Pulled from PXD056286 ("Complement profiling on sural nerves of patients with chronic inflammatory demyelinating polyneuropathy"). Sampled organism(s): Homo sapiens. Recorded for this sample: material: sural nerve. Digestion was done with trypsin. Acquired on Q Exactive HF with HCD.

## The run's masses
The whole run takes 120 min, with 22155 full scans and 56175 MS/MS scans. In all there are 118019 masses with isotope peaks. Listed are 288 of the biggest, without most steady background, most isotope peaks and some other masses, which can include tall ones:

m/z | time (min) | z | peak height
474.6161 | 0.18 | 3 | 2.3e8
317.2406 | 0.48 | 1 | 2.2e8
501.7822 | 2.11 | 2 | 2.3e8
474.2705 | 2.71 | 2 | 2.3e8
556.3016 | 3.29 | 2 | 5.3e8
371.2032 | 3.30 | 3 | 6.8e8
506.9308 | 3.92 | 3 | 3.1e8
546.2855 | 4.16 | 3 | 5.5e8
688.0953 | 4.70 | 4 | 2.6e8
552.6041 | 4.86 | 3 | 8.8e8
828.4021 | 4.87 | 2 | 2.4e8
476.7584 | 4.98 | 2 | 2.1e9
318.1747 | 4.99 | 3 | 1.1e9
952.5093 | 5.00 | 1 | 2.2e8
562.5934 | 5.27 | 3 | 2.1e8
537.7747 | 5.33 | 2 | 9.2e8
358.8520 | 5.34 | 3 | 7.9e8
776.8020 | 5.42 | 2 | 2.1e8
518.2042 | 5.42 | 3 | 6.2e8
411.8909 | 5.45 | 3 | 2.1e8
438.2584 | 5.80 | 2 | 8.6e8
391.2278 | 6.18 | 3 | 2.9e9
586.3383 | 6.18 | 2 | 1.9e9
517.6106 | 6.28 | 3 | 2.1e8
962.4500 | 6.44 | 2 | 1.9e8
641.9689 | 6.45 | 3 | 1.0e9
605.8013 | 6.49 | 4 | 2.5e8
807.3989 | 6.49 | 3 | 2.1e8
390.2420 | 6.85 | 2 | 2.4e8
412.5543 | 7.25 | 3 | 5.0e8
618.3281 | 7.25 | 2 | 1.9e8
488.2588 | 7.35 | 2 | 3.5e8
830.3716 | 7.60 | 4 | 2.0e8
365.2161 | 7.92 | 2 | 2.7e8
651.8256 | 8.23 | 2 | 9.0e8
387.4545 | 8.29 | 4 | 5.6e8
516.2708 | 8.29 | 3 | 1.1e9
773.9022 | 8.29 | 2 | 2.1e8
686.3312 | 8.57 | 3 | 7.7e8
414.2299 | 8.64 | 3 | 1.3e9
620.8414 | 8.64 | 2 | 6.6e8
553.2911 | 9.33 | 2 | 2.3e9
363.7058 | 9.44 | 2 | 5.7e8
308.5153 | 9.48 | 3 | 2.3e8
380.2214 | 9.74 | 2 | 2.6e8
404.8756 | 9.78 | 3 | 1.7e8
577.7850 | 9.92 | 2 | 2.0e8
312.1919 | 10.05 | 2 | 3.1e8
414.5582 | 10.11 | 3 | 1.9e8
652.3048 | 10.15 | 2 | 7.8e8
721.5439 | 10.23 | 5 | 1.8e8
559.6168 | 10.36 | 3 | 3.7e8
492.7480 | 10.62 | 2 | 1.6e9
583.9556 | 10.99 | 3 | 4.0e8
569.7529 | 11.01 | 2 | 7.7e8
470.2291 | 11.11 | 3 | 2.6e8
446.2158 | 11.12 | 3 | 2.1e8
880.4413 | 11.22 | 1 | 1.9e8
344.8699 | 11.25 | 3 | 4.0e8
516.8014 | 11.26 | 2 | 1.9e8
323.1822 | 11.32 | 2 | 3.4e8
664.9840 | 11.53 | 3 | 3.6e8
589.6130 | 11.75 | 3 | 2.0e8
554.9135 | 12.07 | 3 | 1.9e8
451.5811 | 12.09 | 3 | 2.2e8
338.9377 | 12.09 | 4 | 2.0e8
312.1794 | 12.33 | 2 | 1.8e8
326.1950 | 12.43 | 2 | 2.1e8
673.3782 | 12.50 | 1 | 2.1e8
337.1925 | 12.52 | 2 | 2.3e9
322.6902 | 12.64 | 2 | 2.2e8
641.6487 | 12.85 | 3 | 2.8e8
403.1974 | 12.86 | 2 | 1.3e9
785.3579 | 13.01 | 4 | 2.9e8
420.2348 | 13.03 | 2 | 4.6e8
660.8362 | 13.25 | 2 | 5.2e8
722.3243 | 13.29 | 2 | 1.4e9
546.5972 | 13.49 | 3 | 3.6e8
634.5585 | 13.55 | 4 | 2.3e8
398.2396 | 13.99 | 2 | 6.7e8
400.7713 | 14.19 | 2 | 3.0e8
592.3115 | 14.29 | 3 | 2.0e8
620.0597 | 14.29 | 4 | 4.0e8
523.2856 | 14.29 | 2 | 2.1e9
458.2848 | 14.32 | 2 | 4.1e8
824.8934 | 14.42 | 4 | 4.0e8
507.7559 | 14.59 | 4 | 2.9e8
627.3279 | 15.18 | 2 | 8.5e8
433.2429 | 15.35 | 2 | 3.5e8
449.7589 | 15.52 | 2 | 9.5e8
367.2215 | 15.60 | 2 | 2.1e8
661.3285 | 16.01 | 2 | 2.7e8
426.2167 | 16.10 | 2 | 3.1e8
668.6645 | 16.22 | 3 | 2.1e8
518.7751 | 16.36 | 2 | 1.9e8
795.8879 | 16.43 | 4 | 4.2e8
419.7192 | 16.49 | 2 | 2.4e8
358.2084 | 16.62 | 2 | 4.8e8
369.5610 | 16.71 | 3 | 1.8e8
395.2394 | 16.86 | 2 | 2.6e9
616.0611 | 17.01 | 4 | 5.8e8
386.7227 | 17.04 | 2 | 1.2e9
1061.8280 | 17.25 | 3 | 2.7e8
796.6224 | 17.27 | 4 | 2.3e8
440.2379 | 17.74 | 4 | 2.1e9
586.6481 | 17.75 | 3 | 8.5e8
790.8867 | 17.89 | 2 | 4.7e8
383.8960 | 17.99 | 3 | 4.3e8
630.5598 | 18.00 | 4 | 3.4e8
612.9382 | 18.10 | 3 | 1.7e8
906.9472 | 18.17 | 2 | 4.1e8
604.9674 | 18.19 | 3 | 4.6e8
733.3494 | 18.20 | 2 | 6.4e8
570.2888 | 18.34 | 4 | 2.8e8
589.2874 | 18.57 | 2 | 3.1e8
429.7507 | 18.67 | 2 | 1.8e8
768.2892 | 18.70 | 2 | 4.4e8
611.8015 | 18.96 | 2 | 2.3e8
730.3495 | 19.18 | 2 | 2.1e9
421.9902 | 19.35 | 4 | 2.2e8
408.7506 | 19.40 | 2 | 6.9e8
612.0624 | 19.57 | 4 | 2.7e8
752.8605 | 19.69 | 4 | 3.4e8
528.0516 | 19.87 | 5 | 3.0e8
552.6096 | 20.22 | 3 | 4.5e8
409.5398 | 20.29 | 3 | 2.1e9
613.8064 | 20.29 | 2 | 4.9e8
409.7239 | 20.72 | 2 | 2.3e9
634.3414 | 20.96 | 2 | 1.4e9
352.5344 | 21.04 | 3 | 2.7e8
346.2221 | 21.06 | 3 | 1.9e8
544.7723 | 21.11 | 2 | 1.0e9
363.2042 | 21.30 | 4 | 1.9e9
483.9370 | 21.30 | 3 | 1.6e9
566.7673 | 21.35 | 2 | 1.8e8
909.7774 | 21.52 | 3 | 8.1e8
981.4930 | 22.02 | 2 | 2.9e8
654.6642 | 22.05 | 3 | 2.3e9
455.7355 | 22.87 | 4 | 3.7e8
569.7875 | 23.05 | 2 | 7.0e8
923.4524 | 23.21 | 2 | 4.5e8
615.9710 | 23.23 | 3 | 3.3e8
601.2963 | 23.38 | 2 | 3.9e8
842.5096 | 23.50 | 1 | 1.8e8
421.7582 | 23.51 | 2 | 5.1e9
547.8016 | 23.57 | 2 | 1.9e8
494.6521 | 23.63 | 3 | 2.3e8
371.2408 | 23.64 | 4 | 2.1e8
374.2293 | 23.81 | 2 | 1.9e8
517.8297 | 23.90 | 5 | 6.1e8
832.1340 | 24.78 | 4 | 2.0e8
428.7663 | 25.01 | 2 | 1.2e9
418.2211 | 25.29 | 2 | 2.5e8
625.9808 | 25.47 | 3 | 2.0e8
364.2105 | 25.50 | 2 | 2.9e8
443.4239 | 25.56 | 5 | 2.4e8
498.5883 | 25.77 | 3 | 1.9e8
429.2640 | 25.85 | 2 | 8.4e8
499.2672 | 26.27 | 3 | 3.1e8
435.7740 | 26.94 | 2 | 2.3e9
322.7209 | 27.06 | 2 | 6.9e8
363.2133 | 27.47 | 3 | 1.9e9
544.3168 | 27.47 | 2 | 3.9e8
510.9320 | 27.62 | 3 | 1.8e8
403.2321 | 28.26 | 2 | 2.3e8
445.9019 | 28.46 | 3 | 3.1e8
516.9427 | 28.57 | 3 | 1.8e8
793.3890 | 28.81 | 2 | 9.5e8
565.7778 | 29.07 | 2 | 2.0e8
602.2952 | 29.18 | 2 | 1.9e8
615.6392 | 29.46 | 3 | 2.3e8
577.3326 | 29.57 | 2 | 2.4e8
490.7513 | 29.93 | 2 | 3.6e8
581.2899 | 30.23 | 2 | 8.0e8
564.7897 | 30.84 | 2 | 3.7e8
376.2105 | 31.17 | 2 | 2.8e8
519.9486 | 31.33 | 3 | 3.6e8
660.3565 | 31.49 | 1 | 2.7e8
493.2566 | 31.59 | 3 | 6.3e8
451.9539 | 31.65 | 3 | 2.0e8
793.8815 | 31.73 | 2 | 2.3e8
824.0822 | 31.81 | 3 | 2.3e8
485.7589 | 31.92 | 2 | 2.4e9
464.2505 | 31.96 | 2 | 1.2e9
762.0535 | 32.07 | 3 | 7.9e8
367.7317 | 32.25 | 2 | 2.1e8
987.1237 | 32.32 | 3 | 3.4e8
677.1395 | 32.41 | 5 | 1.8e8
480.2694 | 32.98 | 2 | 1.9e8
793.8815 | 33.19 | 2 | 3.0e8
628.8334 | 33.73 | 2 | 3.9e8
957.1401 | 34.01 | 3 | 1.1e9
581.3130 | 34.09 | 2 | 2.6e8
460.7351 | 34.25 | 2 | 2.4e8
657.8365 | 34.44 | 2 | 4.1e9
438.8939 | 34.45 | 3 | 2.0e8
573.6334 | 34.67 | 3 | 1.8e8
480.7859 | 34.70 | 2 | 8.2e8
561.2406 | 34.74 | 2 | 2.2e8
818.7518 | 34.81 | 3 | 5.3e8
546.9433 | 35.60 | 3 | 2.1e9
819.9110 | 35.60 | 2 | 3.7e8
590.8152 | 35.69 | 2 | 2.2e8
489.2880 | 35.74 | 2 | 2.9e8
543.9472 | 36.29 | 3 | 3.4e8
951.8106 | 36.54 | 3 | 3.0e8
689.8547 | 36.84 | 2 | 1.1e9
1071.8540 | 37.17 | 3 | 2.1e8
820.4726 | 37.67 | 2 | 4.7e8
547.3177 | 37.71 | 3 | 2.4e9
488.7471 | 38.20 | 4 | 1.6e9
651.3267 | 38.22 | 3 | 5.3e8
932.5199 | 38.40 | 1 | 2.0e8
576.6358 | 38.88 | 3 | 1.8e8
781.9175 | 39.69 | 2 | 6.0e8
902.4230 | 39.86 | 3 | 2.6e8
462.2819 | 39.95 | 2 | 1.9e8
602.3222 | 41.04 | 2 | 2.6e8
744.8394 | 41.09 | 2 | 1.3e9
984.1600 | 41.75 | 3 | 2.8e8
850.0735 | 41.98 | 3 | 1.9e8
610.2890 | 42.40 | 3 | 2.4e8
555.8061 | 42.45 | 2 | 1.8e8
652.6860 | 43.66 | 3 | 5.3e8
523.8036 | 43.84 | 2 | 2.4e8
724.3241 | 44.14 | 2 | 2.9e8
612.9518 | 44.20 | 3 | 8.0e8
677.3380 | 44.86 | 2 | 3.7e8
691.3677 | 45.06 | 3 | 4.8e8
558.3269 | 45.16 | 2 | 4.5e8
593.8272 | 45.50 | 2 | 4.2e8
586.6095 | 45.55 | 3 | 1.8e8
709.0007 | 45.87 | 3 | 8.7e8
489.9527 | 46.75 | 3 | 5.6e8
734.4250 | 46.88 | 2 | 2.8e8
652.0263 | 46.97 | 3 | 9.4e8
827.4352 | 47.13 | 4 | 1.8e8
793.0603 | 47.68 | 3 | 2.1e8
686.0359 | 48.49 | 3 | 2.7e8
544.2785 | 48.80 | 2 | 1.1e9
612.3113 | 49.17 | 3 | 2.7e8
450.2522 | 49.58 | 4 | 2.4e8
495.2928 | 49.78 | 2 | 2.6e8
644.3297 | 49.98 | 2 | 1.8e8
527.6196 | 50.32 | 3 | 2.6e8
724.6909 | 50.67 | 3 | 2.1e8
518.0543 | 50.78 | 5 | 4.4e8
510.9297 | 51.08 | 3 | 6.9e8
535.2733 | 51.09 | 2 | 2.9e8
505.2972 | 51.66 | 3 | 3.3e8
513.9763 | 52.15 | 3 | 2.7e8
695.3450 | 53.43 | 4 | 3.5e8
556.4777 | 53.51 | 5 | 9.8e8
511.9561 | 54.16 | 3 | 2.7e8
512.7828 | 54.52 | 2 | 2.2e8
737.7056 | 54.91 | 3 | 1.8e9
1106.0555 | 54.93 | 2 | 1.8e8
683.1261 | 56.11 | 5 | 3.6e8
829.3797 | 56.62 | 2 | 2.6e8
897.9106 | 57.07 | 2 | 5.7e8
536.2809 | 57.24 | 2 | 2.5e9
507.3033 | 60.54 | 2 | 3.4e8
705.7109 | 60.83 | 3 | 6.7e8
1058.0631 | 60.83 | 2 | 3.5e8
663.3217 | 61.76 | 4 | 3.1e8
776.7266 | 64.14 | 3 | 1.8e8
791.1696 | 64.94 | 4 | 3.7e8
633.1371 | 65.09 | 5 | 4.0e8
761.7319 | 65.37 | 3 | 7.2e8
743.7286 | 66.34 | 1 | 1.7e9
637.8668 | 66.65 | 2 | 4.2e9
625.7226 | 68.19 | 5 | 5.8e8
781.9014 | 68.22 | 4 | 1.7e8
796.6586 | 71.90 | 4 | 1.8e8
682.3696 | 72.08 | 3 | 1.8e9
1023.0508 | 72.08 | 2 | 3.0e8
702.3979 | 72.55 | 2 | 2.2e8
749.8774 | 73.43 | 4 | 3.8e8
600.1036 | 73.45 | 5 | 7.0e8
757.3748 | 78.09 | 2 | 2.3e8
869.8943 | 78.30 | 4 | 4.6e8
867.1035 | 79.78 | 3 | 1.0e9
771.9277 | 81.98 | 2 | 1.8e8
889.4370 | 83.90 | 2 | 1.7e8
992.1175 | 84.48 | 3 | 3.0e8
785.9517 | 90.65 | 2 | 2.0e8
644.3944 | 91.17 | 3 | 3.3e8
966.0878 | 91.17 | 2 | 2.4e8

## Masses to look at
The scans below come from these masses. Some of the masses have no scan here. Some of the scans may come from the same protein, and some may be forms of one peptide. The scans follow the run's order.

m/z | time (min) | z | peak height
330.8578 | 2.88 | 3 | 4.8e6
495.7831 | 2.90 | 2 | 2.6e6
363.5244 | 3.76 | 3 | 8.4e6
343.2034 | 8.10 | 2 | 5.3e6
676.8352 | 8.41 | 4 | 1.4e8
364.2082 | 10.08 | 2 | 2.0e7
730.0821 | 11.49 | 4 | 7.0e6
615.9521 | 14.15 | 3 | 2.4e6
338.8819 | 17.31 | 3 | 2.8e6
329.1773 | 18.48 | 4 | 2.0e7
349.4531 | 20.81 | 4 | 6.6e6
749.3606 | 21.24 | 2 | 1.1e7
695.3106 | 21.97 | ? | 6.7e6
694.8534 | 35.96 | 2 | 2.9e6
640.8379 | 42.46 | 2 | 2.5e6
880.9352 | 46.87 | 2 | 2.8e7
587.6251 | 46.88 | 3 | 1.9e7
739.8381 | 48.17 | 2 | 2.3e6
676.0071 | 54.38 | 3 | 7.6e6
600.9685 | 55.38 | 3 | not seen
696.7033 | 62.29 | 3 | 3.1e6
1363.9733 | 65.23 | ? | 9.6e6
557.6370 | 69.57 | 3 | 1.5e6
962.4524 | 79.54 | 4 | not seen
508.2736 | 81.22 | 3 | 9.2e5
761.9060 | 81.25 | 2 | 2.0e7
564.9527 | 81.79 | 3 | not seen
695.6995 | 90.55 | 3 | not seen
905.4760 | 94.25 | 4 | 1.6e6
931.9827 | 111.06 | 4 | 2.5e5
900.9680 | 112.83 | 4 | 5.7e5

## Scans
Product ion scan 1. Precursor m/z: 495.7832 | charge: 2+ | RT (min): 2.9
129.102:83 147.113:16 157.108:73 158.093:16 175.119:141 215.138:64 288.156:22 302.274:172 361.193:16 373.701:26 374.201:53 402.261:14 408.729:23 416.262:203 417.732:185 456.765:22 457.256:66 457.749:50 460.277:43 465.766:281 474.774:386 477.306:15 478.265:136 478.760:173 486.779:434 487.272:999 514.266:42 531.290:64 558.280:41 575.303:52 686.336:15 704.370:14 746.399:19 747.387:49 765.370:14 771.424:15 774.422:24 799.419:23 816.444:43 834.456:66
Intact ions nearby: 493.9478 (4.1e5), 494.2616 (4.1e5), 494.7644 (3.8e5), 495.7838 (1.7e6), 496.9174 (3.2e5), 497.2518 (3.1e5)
ID: RFRDQIR
Confidence in the match: 95%
Assignments:
157.108	y1-18
158.093	y1-17
175.119	y1
288.156	b4(2+)
408.729	b6(2+)
416.262	y3
417.732	y6(2+)
460.277	b3
486.779	prec-18(2+)
487.272	prec-17(2+)
514.266	y4-17
531.290	y4
558.280	b4-17
575.303	b4
686.336	b5-17
799.419	b6-17
816.444	b6
834.456	y6

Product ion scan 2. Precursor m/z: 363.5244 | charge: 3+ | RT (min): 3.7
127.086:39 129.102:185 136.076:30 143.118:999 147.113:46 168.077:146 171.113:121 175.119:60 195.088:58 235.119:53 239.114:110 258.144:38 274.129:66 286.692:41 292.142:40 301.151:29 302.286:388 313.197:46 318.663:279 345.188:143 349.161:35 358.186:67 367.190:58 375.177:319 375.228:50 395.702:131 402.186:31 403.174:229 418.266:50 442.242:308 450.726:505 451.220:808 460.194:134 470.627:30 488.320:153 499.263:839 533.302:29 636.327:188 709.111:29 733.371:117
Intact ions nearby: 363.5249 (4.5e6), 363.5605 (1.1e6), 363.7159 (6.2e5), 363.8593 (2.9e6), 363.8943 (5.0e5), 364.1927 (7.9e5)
ID: GLQGPHGPP[Oxidation]GR
Confidence in the match: 75%
Assignments:
143.118	a2
171.113	b2
175.119	y1
195.088	int. HG
235.119	int. PH
292.142	int. GPH
318.663	y6(2+)
345.188	y3
349.161	int. GPHG
367.190	y7(2+)
395.702	y8(2+)
442.242	y4
451.220	y9-17(2+)
499.263	y5
636.327	y6
733.371	y7

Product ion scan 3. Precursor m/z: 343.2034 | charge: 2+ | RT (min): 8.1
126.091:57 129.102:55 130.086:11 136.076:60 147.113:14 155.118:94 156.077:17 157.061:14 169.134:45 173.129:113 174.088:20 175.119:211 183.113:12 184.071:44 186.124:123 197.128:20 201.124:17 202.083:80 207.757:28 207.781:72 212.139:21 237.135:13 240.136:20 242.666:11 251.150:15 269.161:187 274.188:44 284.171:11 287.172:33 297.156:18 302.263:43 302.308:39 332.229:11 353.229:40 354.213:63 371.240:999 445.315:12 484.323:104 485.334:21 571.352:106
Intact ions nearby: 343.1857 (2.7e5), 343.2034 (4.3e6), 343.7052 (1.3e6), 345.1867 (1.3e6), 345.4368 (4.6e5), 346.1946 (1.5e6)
ID: GGSLPVR
Confidence in the match: 99%
Assignments:
169.134	int. PV-28
173.129	int. SL-28
174.088	a3
175.119	y1
183.113	int. SL-18
184.071	b3-18
197.128	int. PV
201.124	int. SL
202.083	b3
242.666	y4(2+)
274.188	y2
297.156	b4-18
353.229	y3-18
354.213	y3-17
371.240	y3
484.323	y4
571.352	y5

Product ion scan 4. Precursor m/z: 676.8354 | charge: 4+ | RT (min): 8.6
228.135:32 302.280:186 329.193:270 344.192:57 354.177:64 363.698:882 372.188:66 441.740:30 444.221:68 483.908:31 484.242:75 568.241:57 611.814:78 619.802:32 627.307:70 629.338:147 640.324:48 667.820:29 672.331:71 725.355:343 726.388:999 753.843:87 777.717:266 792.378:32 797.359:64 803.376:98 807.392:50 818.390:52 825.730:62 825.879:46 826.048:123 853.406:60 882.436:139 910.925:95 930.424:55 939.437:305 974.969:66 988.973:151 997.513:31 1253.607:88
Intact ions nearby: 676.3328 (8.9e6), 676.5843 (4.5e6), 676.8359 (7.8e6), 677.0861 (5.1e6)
ID: DGVERC[Carbamidomethyl]SC[Carbamidomethyl]PLLPPRGPGAGPGVGGPSR isolated at M+2
Confidence in the match: 60%
Assignments:
363.698	y8(2+)
629.338	y7
726.388	y8
988.973	b19(2+)

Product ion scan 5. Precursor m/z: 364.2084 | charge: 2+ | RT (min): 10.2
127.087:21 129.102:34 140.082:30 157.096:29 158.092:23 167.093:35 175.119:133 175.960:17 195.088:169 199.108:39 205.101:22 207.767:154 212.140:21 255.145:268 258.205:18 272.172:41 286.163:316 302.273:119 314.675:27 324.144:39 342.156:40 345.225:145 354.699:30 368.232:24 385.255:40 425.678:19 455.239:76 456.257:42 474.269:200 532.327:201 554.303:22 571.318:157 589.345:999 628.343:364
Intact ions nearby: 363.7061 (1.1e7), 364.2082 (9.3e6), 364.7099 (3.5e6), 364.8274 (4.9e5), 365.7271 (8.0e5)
ID: VGPEGLR
Confidence in the match: 99%
Assignments:
129.102	a2
157.096	b2
158.092	y1-17
175.119	y1
286.163	y5(2+)
314.675	y6(2+)
345.225	y3
456.257	y4-18
474.269	y4
571.318	y5
628.343	y6

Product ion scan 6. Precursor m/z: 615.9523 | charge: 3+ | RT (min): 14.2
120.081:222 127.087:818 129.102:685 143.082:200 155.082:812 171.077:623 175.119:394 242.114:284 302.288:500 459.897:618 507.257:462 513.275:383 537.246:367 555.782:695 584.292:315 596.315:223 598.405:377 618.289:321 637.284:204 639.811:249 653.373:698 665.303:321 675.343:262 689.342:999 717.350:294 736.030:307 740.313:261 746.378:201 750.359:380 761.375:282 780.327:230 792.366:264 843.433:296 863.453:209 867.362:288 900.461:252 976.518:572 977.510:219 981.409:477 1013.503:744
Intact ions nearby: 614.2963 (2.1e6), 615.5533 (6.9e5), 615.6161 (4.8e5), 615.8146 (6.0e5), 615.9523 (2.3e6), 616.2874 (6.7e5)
ID: C[Carbamidomethyl]KQGYILNSDQTTC[Carbamidomethyl]R isolated at M+2
Confidence in the match: 99%
Assignments:
175.119	y1
537.246	y4
637.284	b5
665.303	y5
750.359	b6
780.327	y6
863.453	b7
867.362	y7
981.409	y8

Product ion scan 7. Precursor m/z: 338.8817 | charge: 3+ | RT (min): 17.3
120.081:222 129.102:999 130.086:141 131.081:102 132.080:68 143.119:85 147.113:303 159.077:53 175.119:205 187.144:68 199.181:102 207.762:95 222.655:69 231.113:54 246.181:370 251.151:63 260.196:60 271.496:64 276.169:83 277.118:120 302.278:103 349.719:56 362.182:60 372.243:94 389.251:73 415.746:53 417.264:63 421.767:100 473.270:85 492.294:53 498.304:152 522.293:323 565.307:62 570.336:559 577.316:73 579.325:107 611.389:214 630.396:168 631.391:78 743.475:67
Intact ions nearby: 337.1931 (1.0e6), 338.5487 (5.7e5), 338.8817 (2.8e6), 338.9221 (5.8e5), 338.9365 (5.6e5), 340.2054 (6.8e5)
ID: GTLIIRDVK
Confidence in the match: 99%
Assignments:
129.102	y1-18
130.086	y1-17
131.081	a2
147.113	y1
159.077	b2
246.181	y2
372.243	y6(2+)
498.304	int. IIRD
630.396	y5
743.475	y6

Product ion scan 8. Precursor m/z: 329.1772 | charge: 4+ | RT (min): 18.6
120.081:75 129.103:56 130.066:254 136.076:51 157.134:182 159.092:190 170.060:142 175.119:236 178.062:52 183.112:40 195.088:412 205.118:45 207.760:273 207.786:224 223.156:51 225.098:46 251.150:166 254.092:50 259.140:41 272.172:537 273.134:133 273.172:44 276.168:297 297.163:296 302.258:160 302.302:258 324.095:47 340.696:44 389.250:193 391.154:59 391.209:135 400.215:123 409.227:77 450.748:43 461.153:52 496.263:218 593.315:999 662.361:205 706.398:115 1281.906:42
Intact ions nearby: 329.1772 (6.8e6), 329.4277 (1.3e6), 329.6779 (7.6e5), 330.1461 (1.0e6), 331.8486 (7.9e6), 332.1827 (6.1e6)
ID: LNWGHIPSHPR
Confidence in the match: 99%
Assignments:
159.092	Imm-W
175.119	y1
195.088	int. GH
205.118	y3(2+)
223.156	int. HI-28
225.098	int. SH
251.150	int. HI
272.172	y2
297.163	y5(2+)
409.227	y3
450.748	y8(2+)
496.263	y4
593.315	y5
706.398	y6

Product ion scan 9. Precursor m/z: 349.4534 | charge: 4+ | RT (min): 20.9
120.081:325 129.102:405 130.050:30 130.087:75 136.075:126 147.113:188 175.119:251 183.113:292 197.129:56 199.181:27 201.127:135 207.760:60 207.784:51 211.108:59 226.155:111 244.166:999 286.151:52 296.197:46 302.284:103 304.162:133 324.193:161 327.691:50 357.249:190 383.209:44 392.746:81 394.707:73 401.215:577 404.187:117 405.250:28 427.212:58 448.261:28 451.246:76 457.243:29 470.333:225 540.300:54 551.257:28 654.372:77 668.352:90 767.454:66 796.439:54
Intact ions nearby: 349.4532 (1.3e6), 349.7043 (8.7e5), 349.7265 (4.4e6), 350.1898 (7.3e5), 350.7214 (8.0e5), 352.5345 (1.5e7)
ID: VKAFAHLQVPER
Confidence in the match: 99%
Assignments:
120.081	Imm-F
175.119	y1
286.151	y2-18
304.162	y2
327.691	b6(2+)
401.215	y3
427.212	int. AFAH
448.261	b8(2+)
654.372	b6
767.454	b7

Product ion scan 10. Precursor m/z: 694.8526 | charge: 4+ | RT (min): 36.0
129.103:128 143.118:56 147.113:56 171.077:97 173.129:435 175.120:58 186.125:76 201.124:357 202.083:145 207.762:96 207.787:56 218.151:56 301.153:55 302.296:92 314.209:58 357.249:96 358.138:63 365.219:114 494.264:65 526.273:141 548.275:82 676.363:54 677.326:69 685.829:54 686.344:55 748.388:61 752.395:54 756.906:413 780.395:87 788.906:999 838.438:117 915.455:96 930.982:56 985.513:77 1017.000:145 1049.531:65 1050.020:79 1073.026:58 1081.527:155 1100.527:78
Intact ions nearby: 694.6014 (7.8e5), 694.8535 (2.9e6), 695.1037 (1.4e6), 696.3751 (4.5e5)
ID: no reliable match

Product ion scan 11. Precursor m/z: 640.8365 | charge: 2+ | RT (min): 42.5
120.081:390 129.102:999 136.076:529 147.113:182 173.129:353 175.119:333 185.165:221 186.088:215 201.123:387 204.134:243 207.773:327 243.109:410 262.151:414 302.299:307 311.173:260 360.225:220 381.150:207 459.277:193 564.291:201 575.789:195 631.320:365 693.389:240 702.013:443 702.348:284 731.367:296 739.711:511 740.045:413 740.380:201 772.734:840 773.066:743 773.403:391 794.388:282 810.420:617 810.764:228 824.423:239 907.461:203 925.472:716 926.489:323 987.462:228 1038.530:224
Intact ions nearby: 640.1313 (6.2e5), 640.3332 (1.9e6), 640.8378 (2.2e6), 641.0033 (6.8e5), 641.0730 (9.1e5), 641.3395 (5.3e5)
ID: ANGITMYAVGVGK
Confidence in the match: 99%
Assignments:
129.102	y1-18
136.076	Imm-Y
147.113	y1
186.088	b2
204.134	y2
243.109	b3
360.225	y4
693.389	y7
824.423	y8
907.461	y9-18
925.472	y9

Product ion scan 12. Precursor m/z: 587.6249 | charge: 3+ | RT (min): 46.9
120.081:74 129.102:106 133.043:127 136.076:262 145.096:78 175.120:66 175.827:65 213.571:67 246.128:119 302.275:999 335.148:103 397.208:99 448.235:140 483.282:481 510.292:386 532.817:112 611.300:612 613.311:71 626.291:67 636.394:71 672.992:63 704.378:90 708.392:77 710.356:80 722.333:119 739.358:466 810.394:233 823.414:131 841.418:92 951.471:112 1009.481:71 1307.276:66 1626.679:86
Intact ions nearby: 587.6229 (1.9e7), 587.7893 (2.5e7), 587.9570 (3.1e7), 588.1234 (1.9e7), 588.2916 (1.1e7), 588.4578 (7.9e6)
ID: LPAVEPTDQAQYLC[Carbamidomethyl]R
Confidence in the match: 99%
Assignments:
133.043	Imm-C(cam)
136.076	Imm-Y
175.120	y1
335.148	y2
397.208	int. PAVE
448.235	y3
510.292	b5
611.300	y4
626.291	y10(2+)
708.392	b7
722.333	y5-17
739.358	y5
810.394	y6
823.414	b8
951.471	b9

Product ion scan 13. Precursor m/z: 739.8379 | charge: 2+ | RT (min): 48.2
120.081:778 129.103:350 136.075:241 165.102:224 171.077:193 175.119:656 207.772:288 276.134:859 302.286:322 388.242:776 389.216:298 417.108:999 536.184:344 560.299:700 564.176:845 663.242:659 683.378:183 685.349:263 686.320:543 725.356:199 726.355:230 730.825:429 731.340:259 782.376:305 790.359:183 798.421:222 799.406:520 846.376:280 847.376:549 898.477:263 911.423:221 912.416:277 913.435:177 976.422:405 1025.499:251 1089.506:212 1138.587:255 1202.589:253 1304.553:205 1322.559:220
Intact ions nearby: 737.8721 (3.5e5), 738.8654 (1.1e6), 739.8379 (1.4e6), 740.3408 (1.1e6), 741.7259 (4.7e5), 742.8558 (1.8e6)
ID: C[Pyro-carbamidomethyl]SEGFVLAEDGRR
Confidence in the match: 70%
Assignments:
120.081	Imm-F
175.119	y1
388.242	y3
417.108	b4
536.184	a5
560.299	y10(2+)
564.176	b5
663.242	b6
685.349	y6-18
686.320	y6-17
730.825	prec-18(2+)
798.421	y7-18
799.406	y7-17
847.376	b8
898.477	y8-17
976.422	b9
1304.553	b12

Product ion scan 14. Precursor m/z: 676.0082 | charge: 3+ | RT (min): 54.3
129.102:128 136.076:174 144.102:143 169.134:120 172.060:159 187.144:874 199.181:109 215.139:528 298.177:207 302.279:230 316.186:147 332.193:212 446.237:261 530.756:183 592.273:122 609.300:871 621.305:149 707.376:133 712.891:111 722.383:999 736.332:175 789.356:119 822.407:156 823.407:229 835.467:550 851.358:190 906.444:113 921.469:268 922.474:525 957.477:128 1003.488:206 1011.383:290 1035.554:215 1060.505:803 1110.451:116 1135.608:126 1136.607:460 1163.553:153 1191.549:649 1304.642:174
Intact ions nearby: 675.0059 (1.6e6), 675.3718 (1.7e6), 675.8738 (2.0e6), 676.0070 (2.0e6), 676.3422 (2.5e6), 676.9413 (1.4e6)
ID: ITFRPDSADGMLLYNGQK
Confidence in the match: 90%
Assignments:
129.102	y1-18
136.076	Imm-Y
187.144	a2
215.139	b2
332.193	y3
446.237	y4
530.756	b10(2+)
592.273	y5-17
609.300	y5
722.383	y6
835.467	y7
906.444	y16(2+)
1003.488	b9
1060.505	b10
1163.553	a11
1191.549	b11
1304.642	b12

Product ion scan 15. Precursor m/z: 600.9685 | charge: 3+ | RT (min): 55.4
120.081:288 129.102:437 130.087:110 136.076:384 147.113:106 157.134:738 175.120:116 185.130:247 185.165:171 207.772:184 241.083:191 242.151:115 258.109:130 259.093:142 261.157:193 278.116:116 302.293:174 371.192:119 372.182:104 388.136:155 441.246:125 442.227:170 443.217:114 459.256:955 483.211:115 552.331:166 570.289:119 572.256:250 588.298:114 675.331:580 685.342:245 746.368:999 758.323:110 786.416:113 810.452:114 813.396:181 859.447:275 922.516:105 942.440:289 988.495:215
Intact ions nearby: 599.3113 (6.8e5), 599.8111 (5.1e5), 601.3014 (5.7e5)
ID: AIEEELQEIASEPTNK
Confidence in the match: 99%
Assignments:
129.102	y1-18
130.087	y1-17
147.113	y1
157.134	a2
185.130	b2
241.083	int. EE-18
242.151	int. LQ
258.109	int. QE
259.093	int. EE
261.157	y2
371.192	int. ELQ
388.136	int. EEE
441.246	y4-18
442.227	y4-17
443.217	b4
459.256	y4
570.289	y5-18
572.256	b5
588.298	y5
675.331	y6
685.342	b6
746.368	y7
813.396	b7
859.447	y8
942.440	b8
988.495	y9

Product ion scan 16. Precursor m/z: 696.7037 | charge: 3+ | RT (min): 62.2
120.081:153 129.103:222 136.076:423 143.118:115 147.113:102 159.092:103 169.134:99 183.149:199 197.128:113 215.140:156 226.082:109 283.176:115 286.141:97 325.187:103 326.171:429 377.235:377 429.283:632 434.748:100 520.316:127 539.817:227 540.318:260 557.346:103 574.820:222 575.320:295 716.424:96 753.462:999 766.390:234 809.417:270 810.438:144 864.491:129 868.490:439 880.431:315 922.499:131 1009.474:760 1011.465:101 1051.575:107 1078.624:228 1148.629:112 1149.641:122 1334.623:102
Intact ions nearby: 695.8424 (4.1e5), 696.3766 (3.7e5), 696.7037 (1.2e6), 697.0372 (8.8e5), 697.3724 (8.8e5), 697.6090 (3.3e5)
ID: [Carbamyl]-SNPFAHLAEPLDPVQPGKK
Confidence in the match: 40%
Assignments:
120.081	Imm-F
129.103	y1-18
147.113	y1
169.134	int. PV-28
197.128	int. PV
283.176	int. PGK
325.187	int. PVQ
326.171	int. PLD
377.235	y7(2+)
429.283	y4
434.748	y8(2+)
539.817	y10(2+)
540.318	y5-17
557.346	y5
753.462	y7
868.490	y8
922.499	y17(2+)
1078.624	y10

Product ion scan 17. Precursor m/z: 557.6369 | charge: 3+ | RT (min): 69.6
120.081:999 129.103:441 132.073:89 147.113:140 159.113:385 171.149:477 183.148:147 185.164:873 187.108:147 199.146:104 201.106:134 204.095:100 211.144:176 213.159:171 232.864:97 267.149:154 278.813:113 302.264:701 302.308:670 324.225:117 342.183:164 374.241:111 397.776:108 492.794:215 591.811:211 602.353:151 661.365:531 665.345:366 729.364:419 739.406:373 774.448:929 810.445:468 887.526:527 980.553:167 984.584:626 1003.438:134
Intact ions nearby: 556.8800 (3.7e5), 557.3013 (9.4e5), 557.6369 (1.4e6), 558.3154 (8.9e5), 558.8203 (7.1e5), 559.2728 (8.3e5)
ID: unknown

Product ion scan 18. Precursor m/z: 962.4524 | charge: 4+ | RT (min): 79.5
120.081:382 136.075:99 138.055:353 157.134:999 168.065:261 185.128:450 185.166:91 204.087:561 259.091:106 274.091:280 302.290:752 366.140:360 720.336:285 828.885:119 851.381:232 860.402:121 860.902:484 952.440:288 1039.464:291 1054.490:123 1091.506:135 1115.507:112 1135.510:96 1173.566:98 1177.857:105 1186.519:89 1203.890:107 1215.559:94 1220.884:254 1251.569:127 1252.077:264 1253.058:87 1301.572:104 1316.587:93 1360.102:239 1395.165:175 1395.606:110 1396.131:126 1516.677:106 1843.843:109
ID: AIEEELQEIASEPTN[Deamidated]KHLFYAEDFSTMDEISEK isolated at M+2
Confidence in the match: 65%
Other candidates: AIEEELQEIASEPTNKHLFYAEDFSTMDEISEK isolated at M+3 (25%)
Assignments (top candidate):
120.081	Imm-F
136.075	Imm-Y
157.134	a2
185.128	b2
259.091	int. EE
720.336	y6
851.381	y7
952.440	y8
1039.464	y9
1177.857	y30(3+)
1186.519	y10
1220.884	y31(3+)
1252.077	y21(2+)
1301.572	y11
1316.587	y22(2+)
1360.102	y23(2+)
1395.165	b24-17(2+)
1395.606	y24(2+)
1516.677	y26(2+)

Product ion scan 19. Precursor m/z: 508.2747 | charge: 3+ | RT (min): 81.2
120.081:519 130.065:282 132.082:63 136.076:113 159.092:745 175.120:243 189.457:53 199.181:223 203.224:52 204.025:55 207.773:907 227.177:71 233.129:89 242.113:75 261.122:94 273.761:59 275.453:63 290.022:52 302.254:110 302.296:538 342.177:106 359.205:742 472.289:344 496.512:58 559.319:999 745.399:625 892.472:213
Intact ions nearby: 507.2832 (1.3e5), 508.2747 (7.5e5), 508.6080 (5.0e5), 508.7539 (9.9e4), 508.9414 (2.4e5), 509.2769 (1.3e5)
ID: LLSGPYFWSLPSR
Confidence in the match: 99%
Assignments:
120.081	Imm-F
136.076	Imm-Y
159.092	Imm-W
175.120	y1
199.181	a2
227.177	b2
233.129	int. PY-28
242.113	int. SGP
261.122	int. PY
342.177	y3-17
359.205	y3
472.289	y4
559.319	y5
745.399	y6
892.472	y7

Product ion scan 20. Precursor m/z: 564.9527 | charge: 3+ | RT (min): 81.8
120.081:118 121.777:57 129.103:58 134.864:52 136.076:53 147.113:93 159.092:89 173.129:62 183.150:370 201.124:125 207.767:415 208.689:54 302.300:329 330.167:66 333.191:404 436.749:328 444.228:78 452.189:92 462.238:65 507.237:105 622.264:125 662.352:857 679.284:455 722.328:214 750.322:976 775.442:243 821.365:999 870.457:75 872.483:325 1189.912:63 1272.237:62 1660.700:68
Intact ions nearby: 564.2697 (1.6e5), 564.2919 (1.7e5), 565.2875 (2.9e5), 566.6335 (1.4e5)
ID: C[Pyro-carbamidomethyl]LIHDGAAPISLEWK
Confidence in the match: 70%
Assignments:
129.103	y1-18
147.113	y1
159.092	Imm-W
173.129	int. IS-28
201.124	int. IS
330.167	int. SLE
333.191	y2
436.749	y7(2+)
444.228	y3-18
462.238	y3
507.237	b4
622.264	b5
662.352	y5
679.284	b6
722.328	a7
750.322	b7
775.442	y6
821.365	b8
872.483	y7

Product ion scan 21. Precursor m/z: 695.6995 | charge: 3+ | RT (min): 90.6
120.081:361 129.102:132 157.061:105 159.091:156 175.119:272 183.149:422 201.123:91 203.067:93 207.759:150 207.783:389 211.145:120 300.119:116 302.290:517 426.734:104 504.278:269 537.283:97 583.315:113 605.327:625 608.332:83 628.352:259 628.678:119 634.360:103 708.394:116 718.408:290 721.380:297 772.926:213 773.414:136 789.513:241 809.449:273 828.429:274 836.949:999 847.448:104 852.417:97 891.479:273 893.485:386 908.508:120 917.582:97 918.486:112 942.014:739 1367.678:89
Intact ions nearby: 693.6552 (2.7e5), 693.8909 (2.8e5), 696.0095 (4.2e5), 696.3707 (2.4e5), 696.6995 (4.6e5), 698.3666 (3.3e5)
ID: SDPIQEIRDLAEITTLDR
Confidence in the match: 99%
Assignments:
175.119	y1
183.149	int. PI-28
203.067	b2
211.145	int. PI
300.119	b3
504.278	y4
605.327	y5
708.394	y12(2+)
718.408	y6
772.926	y13(2+)
828.429	y14-17(2+)
836.949	y14(2+)
847.448	y7
893.485	y15(2+)
918.486	y8
942.014	y16(2+)
1367.678	b12

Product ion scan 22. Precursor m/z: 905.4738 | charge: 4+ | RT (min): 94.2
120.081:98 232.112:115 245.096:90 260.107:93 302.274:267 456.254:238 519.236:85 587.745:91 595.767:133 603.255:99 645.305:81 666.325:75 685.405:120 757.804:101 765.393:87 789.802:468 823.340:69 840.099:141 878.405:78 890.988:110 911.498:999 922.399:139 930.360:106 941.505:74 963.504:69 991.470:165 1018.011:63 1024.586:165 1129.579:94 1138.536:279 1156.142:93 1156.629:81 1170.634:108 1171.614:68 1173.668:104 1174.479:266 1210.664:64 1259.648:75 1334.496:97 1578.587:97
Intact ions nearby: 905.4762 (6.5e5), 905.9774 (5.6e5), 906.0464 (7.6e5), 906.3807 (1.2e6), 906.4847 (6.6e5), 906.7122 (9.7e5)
ID: C[Carbamidomethyl]VASNAYGVAQSVVNLSVHGPPTVSVLPEGPVWVK isolated at M+1
Confidence in the match: 65%
Other candidates: C[Carbamidomethyl]VASNAYGVAQSVVN[Deamidated]LSVHGPPTVSVLPEGPVWVK (10%); C[Carbamidomethyl]VASNAYGVAQ[Deamidated]SVVNLSVHGPPTVSVLPEGPVWVK (10%)
Assignments (top candidate):
232.112	a2
260.107	b2
456.254	y8(2+)
603.255	b6
666.325	int. PEGPVW
685.405	y6
823.340	b8
890.988	y17-18(2+)
911.498	y8
922.399	b9
1024.586	y9
1156.142	y22(2+)
1210.664	y11

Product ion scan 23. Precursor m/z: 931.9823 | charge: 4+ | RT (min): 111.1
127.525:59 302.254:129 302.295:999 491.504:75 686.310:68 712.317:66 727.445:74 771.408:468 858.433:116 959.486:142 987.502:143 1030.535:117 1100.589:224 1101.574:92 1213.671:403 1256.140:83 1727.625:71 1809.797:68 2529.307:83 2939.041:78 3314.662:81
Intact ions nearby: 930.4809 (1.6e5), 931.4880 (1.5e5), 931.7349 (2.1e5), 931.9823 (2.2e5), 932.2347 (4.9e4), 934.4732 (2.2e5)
ID: SERTDIATLLIPAITTADAGFYLC[Carbamidomethyl]VATSPAGTAQAR isolated at M+2
Confidence in the match: 60%
Assignments:
771.408	y8
858.433	y9
959.486	y10
987.502	b9
1100.589	b10
1213.671	b11

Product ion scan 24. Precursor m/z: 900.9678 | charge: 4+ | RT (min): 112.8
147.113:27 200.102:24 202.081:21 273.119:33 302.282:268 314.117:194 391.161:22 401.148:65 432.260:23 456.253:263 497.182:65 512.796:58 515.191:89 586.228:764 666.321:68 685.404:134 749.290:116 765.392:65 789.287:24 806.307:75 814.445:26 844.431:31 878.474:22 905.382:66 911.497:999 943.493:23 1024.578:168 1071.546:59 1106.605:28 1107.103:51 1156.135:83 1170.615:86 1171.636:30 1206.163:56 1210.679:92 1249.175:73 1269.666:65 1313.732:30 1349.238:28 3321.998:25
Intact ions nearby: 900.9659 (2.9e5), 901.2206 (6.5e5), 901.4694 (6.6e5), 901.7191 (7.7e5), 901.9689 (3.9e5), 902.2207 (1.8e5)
ID: C[Pyro-carbamidomethyl]VASNAYGVAQSVVNLSVHGPPTVSVLPEGPVWVK
Confidence in the match: 70%
Assignments:
147.113	y1
200.102	int. AQ
202.081	int. SN
273.119	int. ASN
314.117	b3
401.148	b4
432.260	y3
456.253	y8(2+)
497.182	b5-18
512.796	y9(2+)
515.191	b5
586.228	b6
666.321	int. PEGPVW
685.404	y6
749.290	b7
789.287	b8-17
806.307	b8
814.445	y7
905.382	b9
911.497	y8
1024.578	y9
1106.605	y21(2+)
1107.103	y21(2+) iso1
1156.135	y22(2+)
1210.679	y11

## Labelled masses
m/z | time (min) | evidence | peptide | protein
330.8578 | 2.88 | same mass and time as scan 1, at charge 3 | RFRDQIR | HSPG2
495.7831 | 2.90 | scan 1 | RFRDQIR | HSPG2
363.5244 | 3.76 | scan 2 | GLQGPHGPP[Oxidation]GR (uncertain) | COL5A3, if the peptide is right
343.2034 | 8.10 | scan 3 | GGSLPVR | HSPG2
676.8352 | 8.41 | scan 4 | DGVERC[Carbamidomethyl]SC[Carbamidomethyl]PLLPPRGPGAGPGVGGPSR isolated at M+2 (uncertain) | EMILIN1, if the peptide is right
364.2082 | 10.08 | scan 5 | VGPEGLR | COL5A3
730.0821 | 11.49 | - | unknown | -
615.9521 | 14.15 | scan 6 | C[Carbamidomethyl]KQGYILNSDQTTC[Carbamidomethyl]R isolated at M+2 | MATN2
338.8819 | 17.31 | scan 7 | GTLIIRDVK | HSPG2
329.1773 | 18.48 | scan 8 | LNWGHIPSHPR | HSPG2
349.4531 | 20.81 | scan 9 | VKAFAHLQVPER | HSPG2
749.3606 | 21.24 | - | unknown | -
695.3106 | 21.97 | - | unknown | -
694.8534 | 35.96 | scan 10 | unknown | -
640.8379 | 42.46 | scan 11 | ANGITMYAVGVGK | MATN2
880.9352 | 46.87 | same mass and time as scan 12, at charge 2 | LPAVEPTDQAQYLC[Carbamidomethyl]R | HSPG2
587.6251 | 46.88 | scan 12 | LPAVEPTDQAQYLC[Carbamidomethyl]R | HSPG2
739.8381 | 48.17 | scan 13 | C[Pyro-carbamidomethyl]SEGFVLAEDGRR (uncertain) | MATN2, if the peptide is right
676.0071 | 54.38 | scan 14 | ITFRPDSADGMLLYNGQK | HSPG2
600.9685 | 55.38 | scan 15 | AIEEELQEIASEPTNK | MATN2
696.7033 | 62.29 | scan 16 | [Carbamyl]-SNPFAHLAEPLDPVQPGKK (only a guess) | ACO1, if the peptide is right
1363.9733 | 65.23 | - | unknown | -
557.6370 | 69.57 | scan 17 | unknown | -
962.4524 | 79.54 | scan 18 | AIEEELQEIASEPTN[Deamidated]KHLFYAEDFSTMDEISEK isolated at M+2 (uncertain) | MATN2
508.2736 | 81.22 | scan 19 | LLSGPYFWSLPSR | HSPG2
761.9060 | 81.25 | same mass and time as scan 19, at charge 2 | LLSGPYFWSLPSR | HSPG2
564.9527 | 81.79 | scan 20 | C[Pyro-carbamidomethyl]LIHDGAAPISLEWK (uncertain) | HSPG2, if the peptide is right
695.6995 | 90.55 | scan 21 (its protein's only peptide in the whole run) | SDPIQEIRDLAEITTLDR | ERP44 (rests on one peptide)
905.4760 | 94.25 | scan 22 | C[Carbamidomethyl]VASNAYGVAQSVVNLSVHGPPTVSVLPEGPVWVK isolated at M+1 (modification uncertain) | HSPG2
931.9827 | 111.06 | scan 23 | SERTDIATLLIPAITTADAGFYLC[Carbamidomethyl]VATSPAGTAQAR isolated at M+2 (uncertain) | HSPG2, if the peptide is right
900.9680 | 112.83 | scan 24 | C[Pyro-carbamidomethyl]VASNAYGVAQSVVNLSVHGPPTVSVLPEGPVWVK (uncertain) | HSPG2, if the peptide is right

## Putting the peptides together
- Scans 1, 3, 7, 8, 9, 12, 14, 19 and 22: 9 peptides of Basement membrane-specific heparan sulfate proteoglycan core protein (HSPG2, P98160). These scans cover residues 442-452, 462-470, 535-541, 984-996, 1920-1934, 2378-2384, 3091-3125, 3650-3661 and 3690-3707 of its 4391 residues. Scans 20, 23 and 24 may belong here too.
- Scans 6, 11, 15 and 18: 4 peptides of Matrilin-2 (MATN2, O00339). These scans cover residues 264-278 and 784-829 of its 956 residues. Scan 13 may belong here too.